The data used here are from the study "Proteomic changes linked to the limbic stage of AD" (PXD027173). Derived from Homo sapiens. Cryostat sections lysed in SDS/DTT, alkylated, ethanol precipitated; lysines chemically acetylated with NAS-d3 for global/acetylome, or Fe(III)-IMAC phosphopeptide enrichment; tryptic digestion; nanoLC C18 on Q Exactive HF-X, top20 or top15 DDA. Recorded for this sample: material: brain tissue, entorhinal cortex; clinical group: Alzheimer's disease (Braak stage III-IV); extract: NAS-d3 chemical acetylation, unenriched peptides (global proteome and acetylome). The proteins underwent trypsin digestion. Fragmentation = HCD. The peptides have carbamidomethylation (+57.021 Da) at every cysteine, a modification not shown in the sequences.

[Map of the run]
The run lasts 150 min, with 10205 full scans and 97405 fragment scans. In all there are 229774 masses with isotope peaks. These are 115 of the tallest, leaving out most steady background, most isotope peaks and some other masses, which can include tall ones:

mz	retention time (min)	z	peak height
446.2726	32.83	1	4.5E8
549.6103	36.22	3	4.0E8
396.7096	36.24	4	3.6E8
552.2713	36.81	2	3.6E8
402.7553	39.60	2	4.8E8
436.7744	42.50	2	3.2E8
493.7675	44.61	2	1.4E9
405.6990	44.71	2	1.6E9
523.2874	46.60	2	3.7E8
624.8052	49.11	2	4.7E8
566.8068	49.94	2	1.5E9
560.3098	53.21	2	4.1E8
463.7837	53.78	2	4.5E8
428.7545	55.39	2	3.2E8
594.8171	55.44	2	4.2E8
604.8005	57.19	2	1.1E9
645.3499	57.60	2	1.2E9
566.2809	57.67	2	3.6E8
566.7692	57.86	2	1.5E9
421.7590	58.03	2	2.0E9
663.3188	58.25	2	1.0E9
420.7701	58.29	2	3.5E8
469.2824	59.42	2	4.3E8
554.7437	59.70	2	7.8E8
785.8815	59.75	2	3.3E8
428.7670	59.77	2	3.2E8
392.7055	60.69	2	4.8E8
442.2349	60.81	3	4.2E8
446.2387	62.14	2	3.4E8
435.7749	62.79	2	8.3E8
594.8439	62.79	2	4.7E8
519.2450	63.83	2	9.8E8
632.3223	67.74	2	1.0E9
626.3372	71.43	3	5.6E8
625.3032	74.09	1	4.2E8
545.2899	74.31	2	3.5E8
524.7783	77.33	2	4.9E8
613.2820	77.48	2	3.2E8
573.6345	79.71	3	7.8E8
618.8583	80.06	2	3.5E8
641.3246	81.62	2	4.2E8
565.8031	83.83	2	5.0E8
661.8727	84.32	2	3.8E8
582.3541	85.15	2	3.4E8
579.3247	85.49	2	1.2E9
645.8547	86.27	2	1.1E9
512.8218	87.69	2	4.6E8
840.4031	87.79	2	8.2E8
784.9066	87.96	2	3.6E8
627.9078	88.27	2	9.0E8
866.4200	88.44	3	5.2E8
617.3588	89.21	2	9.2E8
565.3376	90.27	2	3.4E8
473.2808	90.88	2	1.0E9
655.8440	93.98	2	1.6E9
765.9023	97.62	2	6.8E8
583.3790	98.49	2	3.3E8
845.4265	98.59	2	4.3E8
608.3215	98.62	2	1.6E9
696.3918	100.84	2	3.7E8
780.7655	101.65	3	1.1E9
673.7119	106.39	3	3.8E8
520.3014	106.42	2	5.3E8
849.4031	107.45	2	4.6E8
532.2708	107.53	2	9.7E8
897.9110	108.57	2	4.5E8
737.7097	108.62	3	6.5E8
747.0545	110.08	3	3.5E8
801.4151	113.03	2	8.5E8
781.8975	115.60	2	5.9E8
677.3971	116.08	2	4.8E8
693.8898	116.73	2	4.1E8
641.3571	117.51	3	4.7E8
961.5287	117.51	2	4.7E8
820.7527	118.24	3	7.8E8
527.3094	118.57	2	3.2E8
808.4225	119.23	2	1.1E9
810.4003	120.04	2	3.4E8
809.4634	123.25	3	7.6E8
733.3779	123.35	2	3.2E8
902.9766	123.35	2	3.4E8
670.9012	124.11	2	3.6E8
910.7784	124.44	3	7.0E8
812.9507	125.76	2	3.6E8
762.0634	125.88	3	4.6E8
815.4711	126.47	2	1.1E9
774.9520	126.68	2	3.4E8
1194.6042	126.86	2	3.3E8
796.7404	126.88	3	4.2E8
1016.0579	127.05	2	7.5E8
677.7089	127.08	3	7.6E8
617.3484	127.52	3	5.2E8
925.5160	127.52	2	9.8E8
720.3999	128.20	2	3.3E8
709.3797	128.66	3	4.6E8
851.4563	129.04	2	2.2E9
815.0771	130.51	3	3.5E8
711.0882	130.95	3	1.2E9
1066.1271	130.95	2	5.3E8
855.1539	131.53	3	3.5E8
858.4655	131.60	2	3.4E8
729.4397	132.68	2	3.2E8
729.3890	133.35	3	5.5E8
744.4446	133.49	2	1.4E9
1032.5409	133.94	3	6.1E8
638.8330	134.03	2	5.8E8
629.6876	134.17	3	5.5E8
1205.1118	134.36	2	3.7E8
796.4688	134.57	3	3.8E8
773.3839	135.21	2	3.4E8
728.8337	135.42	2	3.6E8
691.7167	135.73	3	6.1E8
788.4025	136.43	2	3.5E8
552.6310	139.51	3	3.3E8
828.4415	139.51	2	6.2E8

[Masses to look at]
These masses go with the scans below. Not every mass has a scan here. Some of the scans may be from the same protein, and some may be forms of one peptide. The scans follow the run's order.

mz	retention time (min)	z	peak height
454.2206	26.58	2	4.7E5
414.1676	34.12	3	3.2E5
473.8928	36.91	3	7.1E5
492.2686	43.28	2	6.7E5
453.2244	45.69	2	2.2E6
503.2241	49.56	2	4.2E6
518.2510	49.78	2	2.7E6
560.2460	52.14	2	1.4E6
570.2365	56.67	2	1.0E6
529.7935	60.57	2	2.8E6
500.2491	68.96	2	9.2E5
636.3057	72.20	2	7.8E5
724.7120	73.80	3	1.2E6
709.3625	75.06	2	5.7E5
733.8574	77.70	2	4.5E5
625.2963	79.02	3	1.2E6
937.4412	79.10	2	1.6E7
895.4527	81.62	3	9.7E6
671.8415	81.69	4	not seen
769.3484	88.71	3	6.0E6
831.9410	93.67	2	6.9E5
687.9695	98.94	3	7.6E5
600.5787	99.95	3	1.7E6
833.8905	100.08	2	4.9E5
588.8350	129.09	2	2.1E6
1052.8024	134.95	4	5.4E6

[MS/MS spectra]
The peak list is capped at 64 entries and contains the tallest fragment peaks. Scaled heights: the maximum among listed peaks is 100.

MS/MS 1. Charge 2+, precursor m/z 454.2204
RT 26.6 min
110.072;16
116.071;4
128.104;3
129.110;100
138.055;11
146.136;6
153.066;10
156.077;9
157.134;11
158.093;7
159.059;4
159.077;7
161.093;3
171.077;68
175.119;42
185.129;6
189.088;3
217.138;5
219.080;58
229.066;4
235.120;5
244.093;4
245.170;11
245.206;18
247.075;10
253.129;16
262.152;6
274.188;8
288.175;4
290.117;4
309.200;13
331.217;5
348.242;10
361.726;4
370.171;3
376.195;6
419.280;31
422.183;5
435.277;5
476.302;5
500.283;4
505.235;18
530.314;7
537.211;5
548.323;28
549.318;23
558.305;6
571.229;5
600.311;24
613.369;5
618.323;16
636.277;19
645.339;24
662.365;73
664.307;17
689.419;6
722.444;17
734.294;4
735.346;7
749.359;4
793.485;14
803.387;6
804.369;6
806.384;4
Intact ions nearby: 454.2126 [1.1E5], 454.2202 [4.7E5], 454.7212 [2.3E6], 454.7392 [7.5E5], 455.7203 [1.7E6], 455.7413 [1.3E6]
Peptide call: TGMIESNR 90%
Source protein: Disks large homolog 3 (DLG3, Q92796)
What each peak is: {"175.119": "y1", "376.195": "y3", "505.235": "y4", "618.323": "y5", "749.359": "y6", "806.384": "y7", "159.077": "b2", "290.117": "b3", "158.093": "y1-17", "600.311": "y5-18"}

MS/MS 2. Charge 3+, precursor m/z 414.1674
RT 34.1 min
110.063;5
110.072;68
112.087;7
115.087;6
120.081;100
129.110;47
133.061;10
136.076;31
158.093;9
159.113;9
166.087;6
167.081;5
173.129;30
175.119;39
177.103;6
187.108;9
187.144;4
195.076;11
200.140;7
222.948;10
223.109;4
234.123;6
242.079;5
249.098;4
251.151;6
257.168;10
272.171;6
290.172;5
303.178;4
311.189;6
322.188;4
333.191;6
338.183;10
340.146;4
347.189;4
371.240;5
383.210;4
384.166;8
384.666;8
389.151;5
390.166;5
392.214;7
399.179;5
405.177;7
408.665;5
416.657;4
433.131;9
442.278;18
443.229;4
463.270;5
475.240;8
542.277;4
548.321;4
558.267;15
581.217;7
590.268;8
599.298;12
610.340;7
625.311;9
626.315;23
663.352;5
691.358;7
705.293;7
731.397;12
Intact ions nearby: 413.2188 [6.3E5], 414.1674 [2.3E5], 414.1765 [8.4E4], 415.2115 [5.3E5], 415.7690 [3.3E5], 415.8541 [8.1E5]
Peptide call: FGSDEDDHYR 99%
Source protein: Probable E3 ubiquitin-protein ligase HECTD4 (HECTD4, Q9Y4D8)
What each peak is: {"175.119": "y1", "338.183": "y2", "475.240": "y3", "590.268": "y4", "705.293": "y5", "158.093": "y1-17", "408.665": "y6-18^2", "177.103": "a2", "110.072": "imm H", "112.087": "imm R-17", "120.081": "imm F", "136.076": "imm Y"}

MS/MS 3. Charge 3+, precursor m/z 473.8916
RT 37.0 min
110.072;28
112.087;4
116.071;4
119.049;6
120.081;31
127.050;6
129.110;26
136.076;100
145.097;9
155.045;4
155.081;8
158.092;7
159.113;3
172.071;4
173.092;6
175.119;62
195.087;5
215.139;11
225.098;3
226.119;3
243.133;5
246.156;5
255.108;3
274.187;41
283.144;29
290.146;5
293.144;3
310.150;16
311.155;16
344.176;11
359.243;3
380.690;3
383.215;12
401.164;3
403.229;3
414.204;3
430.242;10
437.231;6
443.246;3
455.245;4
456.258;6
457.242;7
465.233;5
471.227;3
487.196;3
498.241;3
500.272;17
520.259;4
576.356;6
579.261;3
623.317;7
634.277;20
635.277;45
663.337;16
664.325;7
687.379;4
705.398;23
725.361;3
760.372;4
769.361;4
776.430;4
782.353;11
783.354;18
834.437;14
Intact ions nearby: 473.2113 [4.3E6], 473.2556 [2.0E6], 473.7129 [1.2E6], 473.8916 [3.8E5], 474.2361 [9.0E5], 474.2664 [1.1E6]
Peptide call: GNTQATSHSFDVR 90%
Source protein: Protein odr-4 homolog (ODR4, Q5SWX8)
What each peak is: {"175.119": "y1", "274.187": "y2", "623.317": "y5", "760.372": "y6", "380.690": "y6^2", "172.071": "b2", "158.092": "y1-17", "155.045": "b2-17", "255.108": "b3-18", "487.196": "internal HSFD", "110.072": "imm H", "112.087": "imm R-17", "120.081": "imm F"}

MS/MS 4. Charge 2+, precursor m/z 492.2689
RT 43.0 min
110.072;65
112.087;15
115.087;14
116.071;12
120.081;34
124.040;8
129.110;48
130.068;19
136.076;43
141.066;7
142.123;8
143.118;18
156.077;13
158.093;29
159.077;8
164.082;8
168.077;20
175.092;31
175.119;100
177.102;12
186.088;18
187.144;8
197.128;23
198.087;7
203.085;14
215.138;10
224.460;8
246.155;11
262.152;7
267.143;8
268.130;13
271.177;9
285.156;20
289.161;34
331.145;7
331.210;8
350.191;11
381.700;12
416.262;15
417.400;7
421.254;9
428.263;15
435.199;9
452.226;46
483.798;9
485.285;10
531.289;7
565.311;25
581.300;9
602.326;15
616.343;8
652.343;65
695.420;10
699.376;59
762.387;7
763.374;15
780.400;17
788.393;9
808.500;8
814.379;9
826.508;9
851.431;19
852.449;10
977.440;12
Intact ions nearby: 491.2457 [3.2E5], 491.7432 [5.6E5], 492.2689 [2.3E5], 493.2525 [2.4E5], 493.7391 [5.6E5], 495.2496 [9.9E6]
Peptide call: QGVPADQLR 99%
Source protein: E3 ubiquitin-protein ligase parkin (PRKN, O60260)
What each peak is: {"175.119": "y1", "416.262": "y3", "531.289": "y4", "602.326": "y5", "699.376": "y6", "350.191": "y6^2", "186.088": "b2", "285.156": "b3", "271.177": "y2-17", "168.077": "b2-18", "267.143": "b3-18", "268.130": "b3-17", "158.093": "a2", "112.087": "imm R-17"}

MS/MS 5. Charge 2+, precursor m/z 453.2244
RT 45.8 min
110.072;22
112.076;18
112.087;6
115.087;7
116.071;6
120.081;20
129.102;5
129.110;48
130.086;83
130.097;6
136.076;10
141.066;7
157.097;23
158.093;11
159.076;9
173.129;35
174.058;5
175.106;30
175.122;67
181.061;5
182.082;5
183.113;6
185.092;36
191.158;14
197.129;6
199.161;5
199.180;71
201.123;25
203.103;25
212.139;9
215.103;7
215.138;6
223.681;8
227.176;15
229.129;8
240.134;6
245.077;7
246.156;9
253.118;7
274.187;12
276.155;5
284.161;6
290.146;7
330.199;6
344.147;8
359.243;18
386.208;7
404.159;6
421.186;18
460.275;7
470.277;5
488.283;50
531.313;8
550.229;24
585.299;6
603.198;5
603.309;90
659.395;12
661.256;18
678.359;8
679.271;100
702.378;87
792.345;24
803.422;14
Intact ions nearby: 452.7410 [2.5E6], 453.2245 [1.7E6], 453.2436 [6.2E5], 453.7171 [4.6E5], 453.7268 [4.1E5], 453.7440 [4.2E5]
Peptide call: IIEEMDR 99%
Source protein: Glutamate receptor 3 (GRIA3, P42263)
What each peak is: {"175.122": "y1", "290.146": "y2", "421.186": "y3", "550.229": "y4", "679.271": "y5", "227.176": "b2", "158.093": "y1-17", "404.159": "y3-17", "661.256": "y5-18", "199.180": "a2", "112.087": "imm R-17"}

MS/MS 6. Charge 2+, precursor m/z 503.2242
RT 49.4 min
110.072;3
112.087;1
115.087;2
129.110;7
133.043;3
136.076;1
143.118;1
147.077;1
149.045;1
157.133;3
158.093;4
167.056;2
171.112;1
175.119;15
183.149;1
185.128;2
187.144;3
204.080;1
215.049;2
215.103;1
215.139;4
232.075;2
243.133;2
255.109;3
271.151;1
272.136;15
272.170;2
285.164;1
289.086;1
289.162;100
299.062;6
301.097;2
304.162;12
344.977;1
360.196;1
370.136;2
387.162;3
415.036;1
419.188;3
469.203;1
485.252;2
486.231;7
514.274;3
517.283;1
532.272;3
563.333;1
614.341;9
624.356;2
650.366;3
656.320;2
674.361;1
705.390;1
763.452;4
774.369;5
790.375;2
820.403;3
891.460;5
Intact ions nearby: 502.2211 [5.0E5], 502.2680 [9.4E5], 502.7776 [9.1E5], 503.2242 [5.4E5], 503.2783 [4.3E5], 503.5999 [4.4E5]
Peptide call: ACCPGWVR 70%
Source protein: Carbonyl reductase [NADPH] 1 (CBR1, P16152), if the peptide is right
What each peak is: {"175.119": "y1", "517.283": "y4", "614.341": "y5", "774.369": "y6", "232.075": "b2", "158.093": "y1-17", "204.080": "a2", "112.087": "imm R-17", "133.043": "imm C(cam)"}

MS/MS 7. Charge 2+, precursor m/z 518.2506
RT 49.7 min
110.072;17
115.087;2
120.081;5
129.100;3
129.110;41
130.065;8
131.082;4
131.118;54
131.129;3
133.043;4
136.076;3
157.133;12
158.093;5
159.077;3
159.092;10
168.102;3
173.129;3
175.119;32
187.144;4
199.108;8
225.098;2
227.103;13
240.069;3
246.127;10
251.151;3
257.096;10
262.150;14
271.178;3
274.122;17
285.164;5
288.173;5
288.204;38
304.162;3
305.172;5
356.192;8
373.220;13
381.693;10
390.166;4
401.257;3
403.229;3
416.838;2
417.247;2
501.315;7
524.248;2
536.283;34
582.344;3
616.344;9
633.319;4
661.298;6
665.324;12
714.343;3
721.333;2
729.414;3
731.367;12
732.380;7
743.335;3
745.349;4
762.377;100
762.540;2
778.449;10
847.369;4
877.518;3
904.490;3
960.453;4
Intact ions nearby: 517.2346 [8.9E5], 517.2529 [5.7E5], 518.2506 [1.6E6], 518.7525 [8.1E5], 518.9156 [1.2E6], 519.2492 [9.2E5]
Peptide call: LCPEYPTR 99%
Source protein: P2X purinoceptor 7 (P2RX7, Q99572)
What each peak is: {"175.119": "y1", "373.220": "y3", "536.283": "y4", "665.324": "y5", "762.377": "y6", "381.693": "y6^2", "274.122": "b2", "158.093": "y1-17", "356.192": "y3-17", "745.349": "y6-17", "246.127": "a2", "390.166": "internal PEY", "133.043": "imm C(cam)", "136.076": "imm Y"}

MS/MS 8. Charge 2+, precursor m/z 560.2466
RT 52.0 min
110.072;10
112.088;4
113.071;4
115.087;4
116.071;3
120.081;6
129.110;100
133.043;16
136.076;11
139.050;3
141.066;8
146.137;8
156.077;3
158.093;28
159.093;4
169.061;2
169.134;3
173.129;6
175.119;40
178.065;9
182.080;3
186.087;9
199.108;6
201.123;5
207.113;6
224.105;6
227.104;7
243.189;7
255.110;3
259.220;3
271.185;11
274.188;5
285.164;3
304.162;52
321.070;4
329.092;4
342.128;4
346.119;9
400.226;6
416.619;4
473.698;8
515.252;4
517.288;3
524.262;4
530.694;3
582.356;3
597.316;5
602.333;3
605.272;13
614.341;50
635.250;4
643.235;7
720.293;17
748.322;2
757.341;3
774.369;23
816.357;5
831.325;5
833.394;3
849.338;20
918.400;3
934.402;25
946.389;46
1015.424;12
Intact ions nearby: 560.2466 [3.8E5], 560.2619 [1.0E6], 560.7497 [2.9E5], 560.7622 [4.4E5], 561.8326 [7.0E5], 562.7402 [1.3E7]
Peptide call: NACCPGWVR 99%
Source protein: Carbonyl reductase [NADPH] 1 (CBR1, P16152)
What each peak is: {"175.119": "y1", "274.188": "y2", "517.288": "y4", "614.341": "y5", "774.369": "y6", "934.402": "y7", "186.087": "b2", "346.119": "b3", "597.316": "y5-17", "757.341": "y6-17", "169.061": "b2-17", "329.092": "b3-17", "158.093": "a2", "112.088": "imm R-17", "133.043": "imm C(cam)", "159.093": "imm W"}

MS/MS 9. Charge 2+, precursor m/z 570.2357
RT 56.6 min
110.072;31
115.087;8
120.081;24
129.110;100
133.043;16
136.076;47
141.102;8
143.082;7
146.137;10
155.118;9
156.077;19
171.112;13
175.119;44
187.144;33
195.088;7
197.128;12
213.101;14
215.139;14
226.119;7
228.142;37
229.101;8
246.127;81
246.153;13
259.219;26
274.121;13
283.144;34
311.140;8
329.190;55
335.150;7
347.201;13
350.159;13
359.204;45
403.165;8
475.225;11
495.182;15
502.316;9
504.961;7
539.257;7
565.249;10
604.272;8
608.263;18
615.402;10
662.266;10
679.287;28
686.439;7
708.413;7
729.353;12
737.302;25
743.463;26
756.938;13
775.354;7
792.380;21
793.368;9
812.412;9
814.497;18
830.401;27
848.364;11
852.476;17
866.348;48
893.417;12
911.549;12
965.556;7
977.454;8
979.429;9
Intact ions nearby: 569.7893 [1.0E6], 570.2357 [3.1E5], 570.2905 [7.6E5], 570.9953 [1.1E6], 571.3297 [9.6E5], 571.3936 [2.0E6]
Peptide call: CLEELCCR 99%
Source protein: P2X purinoceptor 7 (P2RX7, Q99572)
What each peak is: {"175.119": "y1", "335.150": "y2", "495.182": "y3", "608.263": "y4", "737.302": "y5", "866.348": "y6", "979.429": "y7", "274.121": "b2", "403.165": "b3", "133.043": "a1", "246.127": "a2"}

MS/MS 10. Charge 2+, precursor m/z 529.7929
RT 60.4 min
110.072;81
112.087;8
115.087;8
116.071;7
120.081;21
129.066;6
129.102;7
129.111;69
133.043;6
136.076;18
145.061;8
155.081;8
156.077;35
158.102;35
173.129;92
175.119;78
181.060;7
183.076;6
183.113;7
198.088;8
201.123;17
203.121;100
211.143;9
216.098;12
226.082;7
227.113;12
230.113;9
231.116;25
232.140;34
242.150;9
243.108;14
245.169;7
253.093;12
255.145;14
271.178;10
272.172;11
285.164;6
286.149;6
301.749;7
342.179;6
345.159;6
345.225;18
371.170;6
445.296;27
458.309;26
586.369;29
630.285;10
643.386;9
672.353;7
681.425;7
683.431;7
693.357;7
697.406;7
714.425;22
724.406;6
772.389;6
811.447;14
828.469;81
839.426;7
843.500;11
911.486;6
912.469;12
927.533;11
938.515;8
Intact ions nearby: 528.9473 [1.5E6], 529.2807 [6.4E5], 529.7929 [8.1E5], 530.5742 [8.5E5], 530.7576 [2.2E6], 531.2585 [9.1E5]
Peptide call: MVNQQLLGR 99%
Source protein: P2X purinoceptor 7 (P2RX7, Q99572)
What each peak is: {"175.119": "y1", "232.140": "y2", "345.225": "y3", "458.309": "y4", "586.369": "y5", "714.425": "y6", "828.469": "y7", "927.533": "y8", "231.116": "b2", "345.159": "b3", "697.406": "y6-17", "811.447": "y7-17", "203.121": "a2", "342.179": "internal VNQ", "371.170": "internal NQQ", "112.087": "imm R-17"}

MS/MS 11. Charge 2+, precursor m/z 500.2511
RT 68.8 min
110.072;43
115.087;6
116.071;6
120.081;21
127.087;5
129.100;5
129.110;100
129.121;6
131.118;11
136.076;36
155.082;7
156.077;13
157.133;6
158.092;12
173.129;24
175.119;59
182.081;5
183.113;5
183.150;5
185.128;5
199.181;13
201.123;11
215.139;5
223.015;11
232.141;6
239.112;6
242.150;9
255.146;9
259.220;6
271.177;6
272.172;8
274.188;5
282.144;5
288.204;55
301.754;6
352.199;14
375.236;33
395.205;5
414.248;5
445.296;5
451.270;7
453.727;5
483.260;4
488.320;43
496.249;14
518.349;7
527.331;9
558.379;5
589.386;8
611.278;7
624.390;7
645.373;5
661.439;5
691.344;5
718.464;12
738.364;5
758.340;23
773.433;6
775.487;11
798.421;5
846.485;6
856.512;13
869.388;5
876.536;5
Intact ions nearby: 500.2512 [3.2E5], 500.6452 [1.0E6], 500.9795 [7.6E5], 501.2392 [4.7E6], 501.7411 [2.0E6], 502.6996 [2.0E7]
Peptide call: IQFDTYGR 99%
Source protein: Glutamate receptor 3 (GRIA3, P42263)
What each peak is: {"175.119": "y1", "232.141": "y2", "395.205": "y3", "496.249": "y4", "611.278": "y5", "758.340": "y6", "242.150": "b2", "158.092": "y1-17", "869.388": "y7-17", "120.081": "imm F", "136.076": "imm Y"}

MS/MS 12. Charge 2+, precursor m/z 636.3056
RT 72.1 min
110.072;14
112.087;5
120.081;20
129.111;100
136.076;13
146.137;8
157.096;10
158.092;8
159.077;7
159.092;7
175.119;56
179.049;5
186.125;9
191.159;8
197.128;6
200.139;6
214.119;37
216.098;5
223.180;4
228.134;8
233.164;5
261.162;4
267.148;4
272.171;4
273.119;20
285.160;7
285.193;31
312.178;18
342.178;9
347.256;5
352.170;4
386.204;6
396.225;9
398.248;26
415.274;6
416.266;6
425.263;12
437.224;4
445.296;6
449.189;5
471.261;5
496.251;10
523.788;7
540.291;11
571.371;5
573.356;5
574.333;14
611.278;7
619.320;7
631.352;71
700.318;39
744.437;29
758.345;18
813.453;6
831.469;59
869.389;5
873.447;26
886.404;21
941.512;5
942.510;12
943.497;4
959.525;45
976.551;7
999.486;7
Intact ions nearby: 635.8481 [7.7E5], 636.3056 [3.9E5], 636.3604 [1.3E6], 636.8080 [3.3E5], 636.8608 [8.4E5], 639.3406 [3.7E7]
Compared with scan 11, this peptide measures about 272.11 Da heavier. The peaks in common include that scan's y1, y4, y5 and y6.
Peptide call: TGNIQFDTYGR 99%
Source protein: Glutamate receptor 3 (GRIA3, P42263)
What each peak is: {"175.119": "y1", "496.251": "y4", "611.278": "y5", "758.345": "y6", "886.404": "y7", "999.486": "y8", "159.077": "b2", "273.119": "b3", "386.204": "b4", "158.092": "y1-17", "112.087": "imm R-17", "120.081": "imm F", "136.076": "imm Y"}

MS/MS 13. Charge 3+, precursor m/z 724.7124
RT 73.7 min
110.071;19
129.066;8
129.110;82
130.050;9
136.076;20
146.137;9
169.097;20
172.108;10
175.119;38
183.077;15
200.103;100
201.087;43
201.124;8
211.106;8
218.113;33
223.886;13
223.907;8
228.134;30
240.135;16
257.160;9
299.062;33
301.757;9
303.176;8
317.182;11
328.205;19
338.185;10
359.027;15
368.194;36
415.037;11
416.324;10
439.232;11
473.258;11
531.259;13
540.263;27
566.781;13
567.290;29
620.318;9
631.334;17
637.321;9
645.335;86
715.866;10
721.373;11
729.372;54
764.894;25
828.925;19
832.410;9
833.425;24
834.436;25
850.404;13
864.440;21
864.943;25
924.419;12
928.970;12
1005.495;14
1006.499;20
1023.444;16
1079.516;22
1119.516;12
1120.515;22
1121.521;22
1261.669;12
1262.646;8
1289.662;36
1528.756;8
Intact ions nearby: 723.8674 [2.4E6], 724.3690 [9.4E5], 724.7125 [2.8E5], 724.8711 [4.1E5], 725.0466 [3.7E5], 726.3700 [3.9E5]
Peptide call: RAEGLGHEQTPLPAAQAQVQA 99%
Source protein: Microtubule-associated protein 6 (MAP6, Q96JE9)
What each peak is: {"218.113": "y2", "317.182": "y3", "721.373": "b7", "850.404": "b8", "1079.516": "b10", "540.263": "b10^2", "1289.662": "b12", "645.335": "b12^2", "729.372": "b14^2", "764.894": "b15^2", "828.925": "b16^2", "864.440": "b17^2", "200.103": "y2-18", "201.087": "y2-17", "567.290": "b6-17", "832.410": "b8-18", "531.259": "b10-18^2", "1261.669": "a12", "228.134": "internal GLG", "240.135": "internal PAA", "368.194": "internal PAAQ", "439.232": "internal PAAQA", "110.071": "imm H", "864.943": "b17^2+i"}

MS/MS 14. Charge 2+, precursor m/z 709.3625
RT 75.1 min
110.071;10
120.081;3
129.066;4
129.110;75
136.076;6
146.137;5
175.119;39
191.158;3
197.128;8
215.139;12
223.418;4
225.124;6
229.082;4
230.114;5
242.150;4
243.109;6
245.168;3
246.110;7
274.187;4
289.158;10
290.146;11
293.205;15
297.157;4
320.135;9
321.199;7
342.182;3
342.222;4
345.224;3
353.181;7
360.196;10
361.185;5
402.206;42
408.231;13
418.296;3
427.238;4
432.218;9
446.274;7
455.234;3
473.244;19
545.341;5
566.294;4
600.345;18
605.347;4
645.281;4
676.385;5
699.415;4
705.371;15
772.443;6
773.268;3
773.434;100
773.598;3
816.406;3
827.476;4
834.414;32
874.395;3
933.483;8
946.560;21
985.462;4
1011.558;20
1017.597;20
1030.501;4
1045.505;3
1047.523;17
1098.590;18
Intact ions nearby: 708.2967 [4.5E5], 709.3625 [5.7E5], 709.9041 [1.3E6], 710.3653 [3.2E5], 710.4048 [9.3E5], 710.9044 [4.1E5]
Peptide call: ELQNVECVTAVR 99%
Source protein: Probable E3 ubiquitin-protein ligase HECTD4 (HECTD4, Q9Y4D8)
What each peak is: {"175.119": "y1", "274.187": "y2", "345.224": "y3", "446.274": "y4", "545.341": "y5", "705.371": "y6", "834.414": "y7", "933.483": "y8", "1047.523": "y9", "816.406": "y7-18", "1030.501": "y9-17", "225.124": "b2-18", "353.181": "b3-18", "566.294": "b5-18", "215.139": "a2"}

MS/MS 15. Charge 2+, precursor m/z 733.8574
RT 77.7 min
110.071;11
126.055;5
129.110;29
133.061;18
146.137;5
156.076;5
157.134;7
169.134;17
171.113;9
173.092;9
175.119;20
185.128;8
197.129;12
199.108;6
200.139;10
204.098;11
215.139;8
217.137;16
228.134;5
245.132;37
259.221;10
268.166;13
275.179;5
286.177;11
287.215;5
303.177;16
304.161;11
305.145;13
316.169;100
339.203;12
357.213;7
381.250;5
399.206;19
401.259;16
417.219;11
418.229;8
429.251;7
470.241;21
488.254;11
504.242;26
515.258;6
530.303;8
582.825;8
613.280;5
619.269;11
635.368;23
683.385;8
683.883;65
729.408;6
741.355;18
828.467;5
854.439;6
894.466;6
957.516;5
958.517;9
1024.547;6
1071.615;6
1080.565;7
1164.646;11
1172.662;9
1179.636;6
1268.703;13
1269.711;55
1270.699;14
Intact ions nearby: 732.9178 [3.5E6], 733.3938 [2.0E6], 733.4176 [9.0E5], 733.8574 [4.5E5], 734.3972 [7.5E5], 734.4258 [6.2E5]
Peptide call: PGCGAGLLPEPDQR 85%
Source protein: E3 ubiquitin-protein ligase parkin (PRKN, O60260)
What each peak is: {"175.119": "y1", "303.177": "y2", "515.258": "y4", "741.355": "y6", "854.439": "y7", "1024.547": "y9", "613.280": "b7"}

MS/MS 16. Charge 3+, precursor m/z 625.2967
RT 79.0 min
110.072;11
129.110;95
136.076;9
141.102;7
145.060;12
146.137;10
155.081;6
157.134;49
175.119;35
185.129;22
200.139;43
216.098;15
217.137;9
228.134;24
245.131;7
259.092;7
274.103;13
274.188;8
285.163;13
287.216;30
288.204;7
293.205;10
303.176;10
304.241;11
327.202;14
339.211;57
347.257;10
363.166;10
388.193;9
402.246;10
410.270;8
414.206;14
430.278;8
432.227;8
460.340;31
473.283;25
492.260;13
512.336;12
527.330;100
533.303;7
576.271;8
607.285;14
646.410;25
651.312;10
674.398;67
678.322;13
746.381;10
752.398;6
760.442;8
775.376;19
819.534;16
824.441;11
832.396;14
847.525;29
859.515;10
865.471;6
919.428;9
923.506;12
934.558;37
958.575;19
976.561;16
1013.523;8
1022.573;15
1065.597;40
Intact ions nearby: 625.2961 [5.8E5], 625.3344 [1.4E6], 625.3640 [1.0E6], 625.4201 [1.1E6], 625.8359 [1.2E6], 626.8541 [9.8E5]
Peptide call: SGPGPGLGSGSTSGPADSVMR 90%
Source protein: Microtubule-associated protein 6 (MAP6, Q96JE9)
What each peak is: {"175.119": "y1", "492.260": "y4", "607.285": "y5", "678.322": "y6", "775.376": "y7", "388.193": "y7^2", "832.396": "y8", "919.428": "y9", "145.060": "b2"}

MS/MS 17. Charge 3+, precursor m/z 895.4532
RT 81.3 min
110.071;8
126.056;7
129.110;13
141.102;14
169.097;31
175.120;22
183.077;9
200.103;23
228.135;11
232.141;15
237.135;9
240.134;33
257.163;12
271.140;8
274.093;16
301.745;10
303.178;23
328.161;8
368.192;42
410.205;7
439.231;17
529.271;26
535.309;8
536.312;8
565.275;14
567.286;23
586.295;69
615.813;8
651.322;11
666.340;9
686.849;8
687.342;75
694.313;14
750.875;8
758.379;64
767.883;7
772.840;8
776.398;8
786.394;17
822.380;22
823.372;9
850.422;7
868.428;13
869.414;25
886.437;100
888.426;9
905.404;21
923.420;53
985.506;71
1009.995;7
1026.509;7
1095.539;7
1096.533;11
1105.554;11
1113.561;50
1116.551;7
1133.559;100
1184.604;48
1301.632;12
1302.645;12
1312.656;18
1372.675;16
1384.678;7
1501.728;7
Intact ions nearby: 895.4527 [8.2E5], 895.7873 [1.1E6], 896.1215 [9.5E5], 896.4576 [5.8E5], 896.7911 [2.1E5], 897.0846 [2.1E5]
Peptide call: AEGLGHEQTPLPAAQAQVQATGPEAGR 99%
Source protein: Microtubule-associated protein 6 (MAP6, Q96JE9)
What each peak is: {"175.120": "y1", "232.141": "y2", "303.178": "y3", "529.271": "y5", "586.295": "y6", "687.342": "y7", "758.379": "y8", "886.437": "y9", "985.506": "y10", "1113.561": "y11", "1184.604": "y12", "1312.656": "y13", "776.398": "y16^2", "565.275": "b6", "694.313": "b7", "822.380": "b8", "923.420": "b9", "1133.559": "b11", "567.286": "b11^2", "615.813": "b12^2", "1301.632": "b13", "651.322": "b13^2", "1372.675": "b14", "686.849": "b14^2", "750.875": "b15^2", "786.394": "b16^2", "850.422": "b17^2", "868.428": "y9-18", "869.414": "y9-17", "1096.533": "y11-17", "767.883": "y16-17^2", "183.077": "b2-18", "410.205": "b5-18", "905.404": "b9-18", "141.102": "internal PA-28", "169.097": "internal PA", "200.103": "internal AQ", "228.135": "internal QV", "240.134": "internal PAA", "271.140": "internal AAQ", "328.161": "internal QAQ", "368.192": "internal PAAQ", "439.231": "internal PAAQA", "110.071": "imm H", "1302.645": "b13+i"}

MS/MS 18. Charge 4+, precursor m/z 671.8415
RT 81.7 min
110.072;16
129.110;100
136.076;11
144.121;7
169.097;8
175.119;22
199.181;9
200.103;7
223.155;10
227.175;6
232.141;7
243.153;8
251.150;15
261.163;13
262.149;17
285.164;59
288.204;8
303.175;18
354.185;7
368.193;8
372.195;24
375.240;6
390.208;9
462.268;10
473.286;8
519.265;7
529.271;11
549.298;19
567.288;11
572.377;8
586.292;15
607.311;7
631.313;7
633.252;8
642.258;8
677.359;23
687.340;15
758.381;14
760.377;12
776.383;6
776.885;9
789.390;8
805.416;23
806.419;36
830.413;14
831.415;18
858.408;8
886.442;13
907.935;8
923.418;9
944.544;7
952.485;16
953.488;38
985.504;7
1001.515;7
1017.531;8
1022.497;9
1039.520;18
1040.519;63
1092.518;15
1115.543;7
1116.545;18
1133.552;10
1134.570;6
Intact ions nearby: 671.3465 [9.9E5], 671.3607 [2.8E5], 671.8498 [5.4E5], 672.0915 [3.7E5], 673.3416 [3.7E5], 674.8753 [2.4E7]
The same neutral mass as scan 17, in a different charge state and at about the same time. The peaks in common include scan 17's y3, y5, y6, y7, y8, y9, y10 and y16^2.
Peptide call: AEGLGHEQTPLPAAQAQVQATGPEAGR 90%
Source protein: Microtubule-associated protein 6 (MAP6, Q96JE9)
What each peak is: {"175.119": "y1", "232.141": "y2", "303.175": "y3", "529.271": "y5", "586.292": "y6", "687.340": "y7", "758.381": "y8", "886.442": "y9", "985.504": "y10", "776.383": "y16^2", "923.418": "b9", "1133.552": "b11", "567.288": "b11^2", "285.164": "y3-18", "1115.543": "b11-18", "1116.545": "b11-17", "368.193": "internal PAAQ", "110.072": "imm H", "776.885": "y16^2+i"}

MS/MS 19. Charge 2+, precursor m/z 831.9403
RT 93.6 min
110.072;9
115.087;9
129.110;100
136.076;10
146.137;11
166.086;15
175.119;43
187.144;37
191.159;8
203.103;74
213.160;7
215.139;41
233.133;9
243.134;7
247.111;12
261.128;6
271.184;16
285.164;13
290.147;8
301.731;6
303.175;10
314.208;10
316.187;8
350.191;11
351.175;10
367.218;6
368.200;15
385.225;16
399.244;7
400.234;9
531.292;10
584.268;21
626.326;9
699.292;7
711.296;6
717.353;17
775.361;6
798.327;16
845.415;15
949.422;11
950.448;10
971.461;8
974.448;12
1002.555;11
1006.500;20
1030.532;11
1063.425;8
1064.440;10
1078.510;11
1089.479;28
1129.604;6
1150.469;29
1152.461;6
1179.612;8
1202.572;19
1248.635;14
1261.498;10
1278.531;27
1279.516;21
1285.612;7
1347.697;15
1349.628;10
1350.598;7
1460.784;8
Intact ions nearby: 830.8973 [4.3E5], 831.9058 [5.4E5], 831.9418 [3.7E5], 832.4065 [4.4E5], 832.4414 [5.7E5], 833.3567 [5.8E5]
Peptide call: LVTPHGESEQIGVIPS 85%
Source protein: Disks large homolog 3 (DLG3, Q92796)
What each peak is: {"203.103": "y2", "316.187": "y3", "213.160": "b2", "314.208": "b3", "950.448": "b9", "1078.510": "b10", "1248.635": "b12", "1347.697": "b13", "1460.784": "b14", "717.353": "y14-17^2", "110.072": "imm H"}

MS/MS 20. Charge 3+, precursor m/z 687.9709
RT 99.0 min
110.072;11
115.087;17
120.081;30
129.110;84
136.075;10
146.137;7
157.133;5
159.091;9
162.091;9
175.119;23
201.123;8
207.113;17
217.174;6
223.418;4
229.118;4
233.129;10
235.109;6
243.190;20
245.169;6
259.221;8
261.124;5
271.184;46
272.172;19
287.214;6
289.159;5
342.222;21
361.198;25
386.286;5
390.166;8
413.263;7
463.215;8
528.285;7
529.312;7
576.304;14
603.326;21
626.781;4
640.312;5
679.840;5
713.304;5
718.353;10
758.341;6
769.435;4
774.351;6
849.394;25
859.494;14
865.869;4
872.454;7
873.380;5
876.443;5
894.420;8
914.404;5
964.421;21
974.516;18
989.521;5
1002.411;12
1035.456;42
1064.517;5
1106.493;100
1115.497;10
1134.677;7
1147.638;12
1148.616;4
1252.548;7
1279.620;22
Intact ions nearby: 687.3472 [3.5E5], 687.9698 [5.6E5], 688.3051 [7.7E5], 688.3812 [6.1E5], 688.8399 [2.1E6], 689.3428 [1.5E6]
Peptide call: FSPYEWHLEDNNEEPR 99%
Source protein: Glutamate receptor 3 (GRIA3, P42263)
What each peak is: {"175.119": "y1", "272.172": "y2", "758.341": "y6", "873.380": "y7", "1002.411": "y8", "1115.497": "y9", "1252.548": "y10", "626.781": "y10^2", "865.869": "y13^2", "914.404": "y14^2", "235.109": "b2", "207.113": "a2", "390.166": "internal PYE", "713.304": "internal PYEWH", "110.072": "imm H", "120.081": "imm F", "136.075": "imm Y", "159.091": "imm W"}

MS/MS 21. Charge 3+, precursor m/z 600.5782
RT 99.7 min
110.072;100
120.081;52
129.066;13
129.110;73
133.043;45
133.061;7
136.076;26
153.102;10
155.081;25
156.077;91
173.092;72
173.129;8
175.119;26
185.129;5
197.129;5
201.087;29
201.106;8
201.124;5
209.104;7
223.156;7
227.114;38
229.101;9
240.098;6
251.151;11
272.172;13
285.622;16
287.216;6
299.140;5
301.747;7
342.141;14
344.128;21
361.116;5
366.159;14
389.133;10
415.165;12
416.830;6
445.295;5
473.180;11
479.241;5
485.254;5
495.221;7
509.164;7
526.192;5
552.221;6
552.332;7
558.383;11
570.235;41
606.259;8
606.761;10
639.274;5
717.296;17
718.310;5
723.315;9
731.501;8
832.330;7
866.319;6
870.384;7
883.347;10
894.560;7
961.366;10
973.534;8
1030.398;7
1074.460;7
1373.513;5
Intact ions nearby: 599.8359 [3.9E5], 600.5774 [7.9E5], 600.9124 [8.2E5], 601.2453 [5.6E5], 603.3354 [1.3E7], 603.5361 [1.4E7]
Peptide call: AECPMHLEDFPMDAH 99%
Source protein: Gamma-aminobutyric acid receptor subunit alpha-1 (GABRA1, P14867) (or a close relative)
What each peak is: {"156.077": "y1", "227.114": "y2", "342.141": "y3", "473.180": "y4", "570.235": "y5", "285.622": "y5^2", "717.296": "y6", "832.330": "y7", "961.366": "y8", "1074.460": "y9", "606.259": "y10^2", "201.087": "b2", "361.116": "b3", "209.104": "y2-18", "552.221": "y5-18", "173.092": "a2", "201.106": "internal PM-28", "223.156": "internal HL-28", "229.101": "internal PM", "251.151": "internal HL", "344.128": "internal PMD", "366.159": "internal PMH", "389.133": "internal CPM", "415.165": "internal PMDA", "479.241": "internal PMHL", "495.221": "internal HLED", "526.192": "internal CPMH", "723.315": "internal PMHLED", "110.072": "imm H", "120.081": "imm F", "133.043": "imm C(cam)", "606.761": "y10^2+i"}

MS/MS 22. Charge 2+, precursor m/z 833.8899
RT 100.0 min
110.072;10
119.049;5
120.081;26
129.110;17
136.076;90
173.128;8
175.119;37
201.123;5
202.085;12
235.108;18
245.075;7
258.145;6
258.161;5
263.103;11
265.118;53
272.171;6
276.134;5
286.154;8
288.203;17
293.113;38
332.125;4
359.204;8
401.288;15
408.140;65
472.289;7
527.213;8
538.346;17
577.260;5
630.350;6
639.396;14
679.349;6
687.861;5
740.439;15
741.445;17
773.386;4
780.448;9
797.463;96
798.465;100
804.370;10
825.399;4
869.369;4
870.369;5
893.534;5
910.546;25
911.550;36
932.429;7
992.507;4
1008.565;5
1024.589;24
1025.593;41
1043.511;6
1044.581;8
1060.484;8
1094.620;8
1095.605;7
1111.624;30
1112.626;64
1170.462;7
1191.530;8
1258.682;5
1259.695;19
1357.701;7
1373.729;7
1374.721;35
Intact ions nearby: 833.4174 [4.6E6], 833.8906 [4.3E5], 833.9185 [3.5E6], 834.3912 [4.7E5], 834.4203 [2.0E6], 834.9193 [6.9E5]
Peptide call: SLGAFMQQGCDISPR 90%
Source protein: Glutamate receptor 3 (GRIA3, P42263) (or a close relative)
What each peak is: {"175.119": "y1", "272.171": "y2", "359.204": "y3", "472.289": "y4", "804.370": "y7", "932.429": "y8", "1060.484": "y9", "1191.530": "y10", "201.123": "b2", "258.145": "b3", "173.128": "a2", "120.081": "imm F"}

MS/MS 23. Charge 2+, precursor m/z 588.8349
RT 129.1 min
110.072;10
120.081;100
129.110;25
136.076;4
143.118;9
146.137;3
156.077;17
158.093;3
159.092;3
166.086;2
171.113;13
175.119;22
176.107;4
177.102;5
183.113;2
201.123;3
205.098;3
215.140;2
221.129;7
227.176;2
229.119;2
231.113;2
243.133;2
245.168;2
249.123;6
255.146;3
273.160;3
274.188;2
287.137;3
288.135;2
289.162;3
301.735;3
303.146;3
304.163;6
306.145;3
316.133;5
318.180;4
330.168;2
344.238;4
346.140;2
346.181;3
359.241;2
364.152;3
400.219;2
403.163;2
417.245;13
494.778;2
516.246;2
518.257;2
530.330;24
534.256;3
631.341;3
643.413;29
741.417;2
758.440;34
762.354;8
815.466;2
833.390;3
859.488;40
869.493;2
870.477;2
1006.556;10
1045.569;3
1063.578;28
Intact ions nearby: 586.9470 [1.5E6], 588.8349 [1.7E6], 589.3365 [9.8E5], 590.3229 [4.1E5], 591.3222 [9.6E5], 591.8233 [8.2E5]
Peptide call: LGFTDILLER 99%
Source protein: Glutamate receptor 3 (GRIA3, P42263)
What each peak is: {"175.119": "y1", "304.163": "y2", "417.245": "y3", "530.330": "y4", "643.413": "y5", "758.440": "y6", "859.488": "y7", "1006.556": "y8", "1063.578": "y9", "171.113": "b2", "318.180": "b3", "534.256": "b5", "158.093": "y1-17", "287.137": "y2-17", "400.219": "y3-17", "741.417": "y6-17", "494.778": "y8-18^2", "1045.569": "y9-18", "516.246": "b5-18", "143.118": "a2", "177.102": "internal GF-28", "201.123": "internal DI-28", "205.098": "internal GF", "215.140": "internal LE-28", "221.129": "internal FT-28", "227.176": "internal IL", "229.119": "internal DI", "231.113": "internal FT-18", "243.133": "internal LE", "249.123": "internal FT", "288.135": "internal GFT-18", "306.145": "internal GFT", "330.168": "internal TDI", "346.140": "internal FTD-18", "364.152": "internal FTD", "120.081": "imm F"}

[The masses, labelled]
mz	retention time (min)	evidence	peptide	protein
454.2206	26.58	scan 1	TGMIESNR	DLG3
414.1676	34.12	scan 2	FGSDEDDHYR	HECTD4
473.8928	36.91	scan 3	GNTQATSHSFDVR	ODR4
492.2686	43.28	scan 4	QGVPADQLR	PRKN
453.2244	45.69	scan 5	IIEEMDR	GRIA3
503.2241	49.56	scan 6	ACCPGWVR (uncertain)	CBR1, if the peptide is right
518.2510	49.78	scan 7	LCPEYPTR	P2RX7
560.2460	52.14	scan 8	NACCPGWVR	CBR1
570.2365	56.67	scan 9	CLEELCCR	P2RX7
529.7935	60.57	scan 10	MVNQQLLGR	P2RX7
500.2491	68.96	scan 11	IQFDTYGR	GRIA3
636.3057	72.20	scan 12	TGNIQFDTYGR	GRIA3
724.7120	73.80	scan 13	RAEGLGHEQTPLPAAQAQVQA	MAP6
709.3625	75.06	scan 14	ELQNVECVTAVR	HECTD4
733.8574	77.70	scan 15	PGCGAGLLPEPDQR	PRKN
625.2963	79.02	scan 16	SGPGPGLGSGSTSGPADSVMR	MAP6
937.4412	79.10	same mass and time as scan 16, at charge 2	SGPGPGLGSGSTSGPADSVMR	MAP6
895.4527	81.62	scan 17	AEGLGHEQTPLPAAQAQVQATGPEAGR	MAP6
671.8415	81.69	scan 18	AEGLGHEQTPLPAAQAQVQATGPEAGR	MAP6
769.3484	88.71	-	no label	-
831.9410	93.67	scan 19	LVTPHGESEQIGVIPS	DLG3
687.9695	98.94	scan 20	FSPYEWHLEDNNEEPR	GRIA3
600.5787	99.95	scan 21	AECPMHLEDFPMDAH	GABRA1 (or a close relative)
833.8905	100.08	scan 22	SLGAFMQQGCDISPR	GRIA3 (or a close relative)
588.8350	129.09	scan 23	LGFTDILLER	GRIA3
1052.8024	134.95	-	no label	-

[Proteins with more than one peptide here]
- Scans 1 and 19: 2 peptides of Disks large homolog 3 (DLG3, Q92796). These scans cover residues 548-563 and 584-591 of its 817 residues.
- Scans 2 and 14: 2 peptides of Probable E3 ubiquitin-protein ligase HECTD4 (HECTD4, Q9Y4D8). These scans cover residues 392-401 and 3830-3841 of its 3996 residues.
- Scans 4 and 15: 2 peptides of E3 ubiquitin-protein ligase parkin (PRKN, O60260). These scans cover residues 34-42 and 335-348 of its 465 residues.
- Scans 5, 11, 12, 20, 22 and 23: 6 peptides of Glutamate receptor 3 (GRIA3, P42263). These scans cover residues 205-211, 250-259, 367-377, 576-591 and 612-626 of its 894 residues. 1 of the peptides could also come from a close relative.
- Scans 7, 9 and 10: 3 peptides of P2X purinoceptor 7 (P2RX7, Q99572). These scans cover residues 118-125, 411-419 and 493-500 of its 595 residues.
- Scans 13, 16, 17 and 18: 3 peptides of Microtubule-associated protein 6 (MAP6, Q96JE9). These scans cover residues 102-122 and 250-277 of its 813 residues.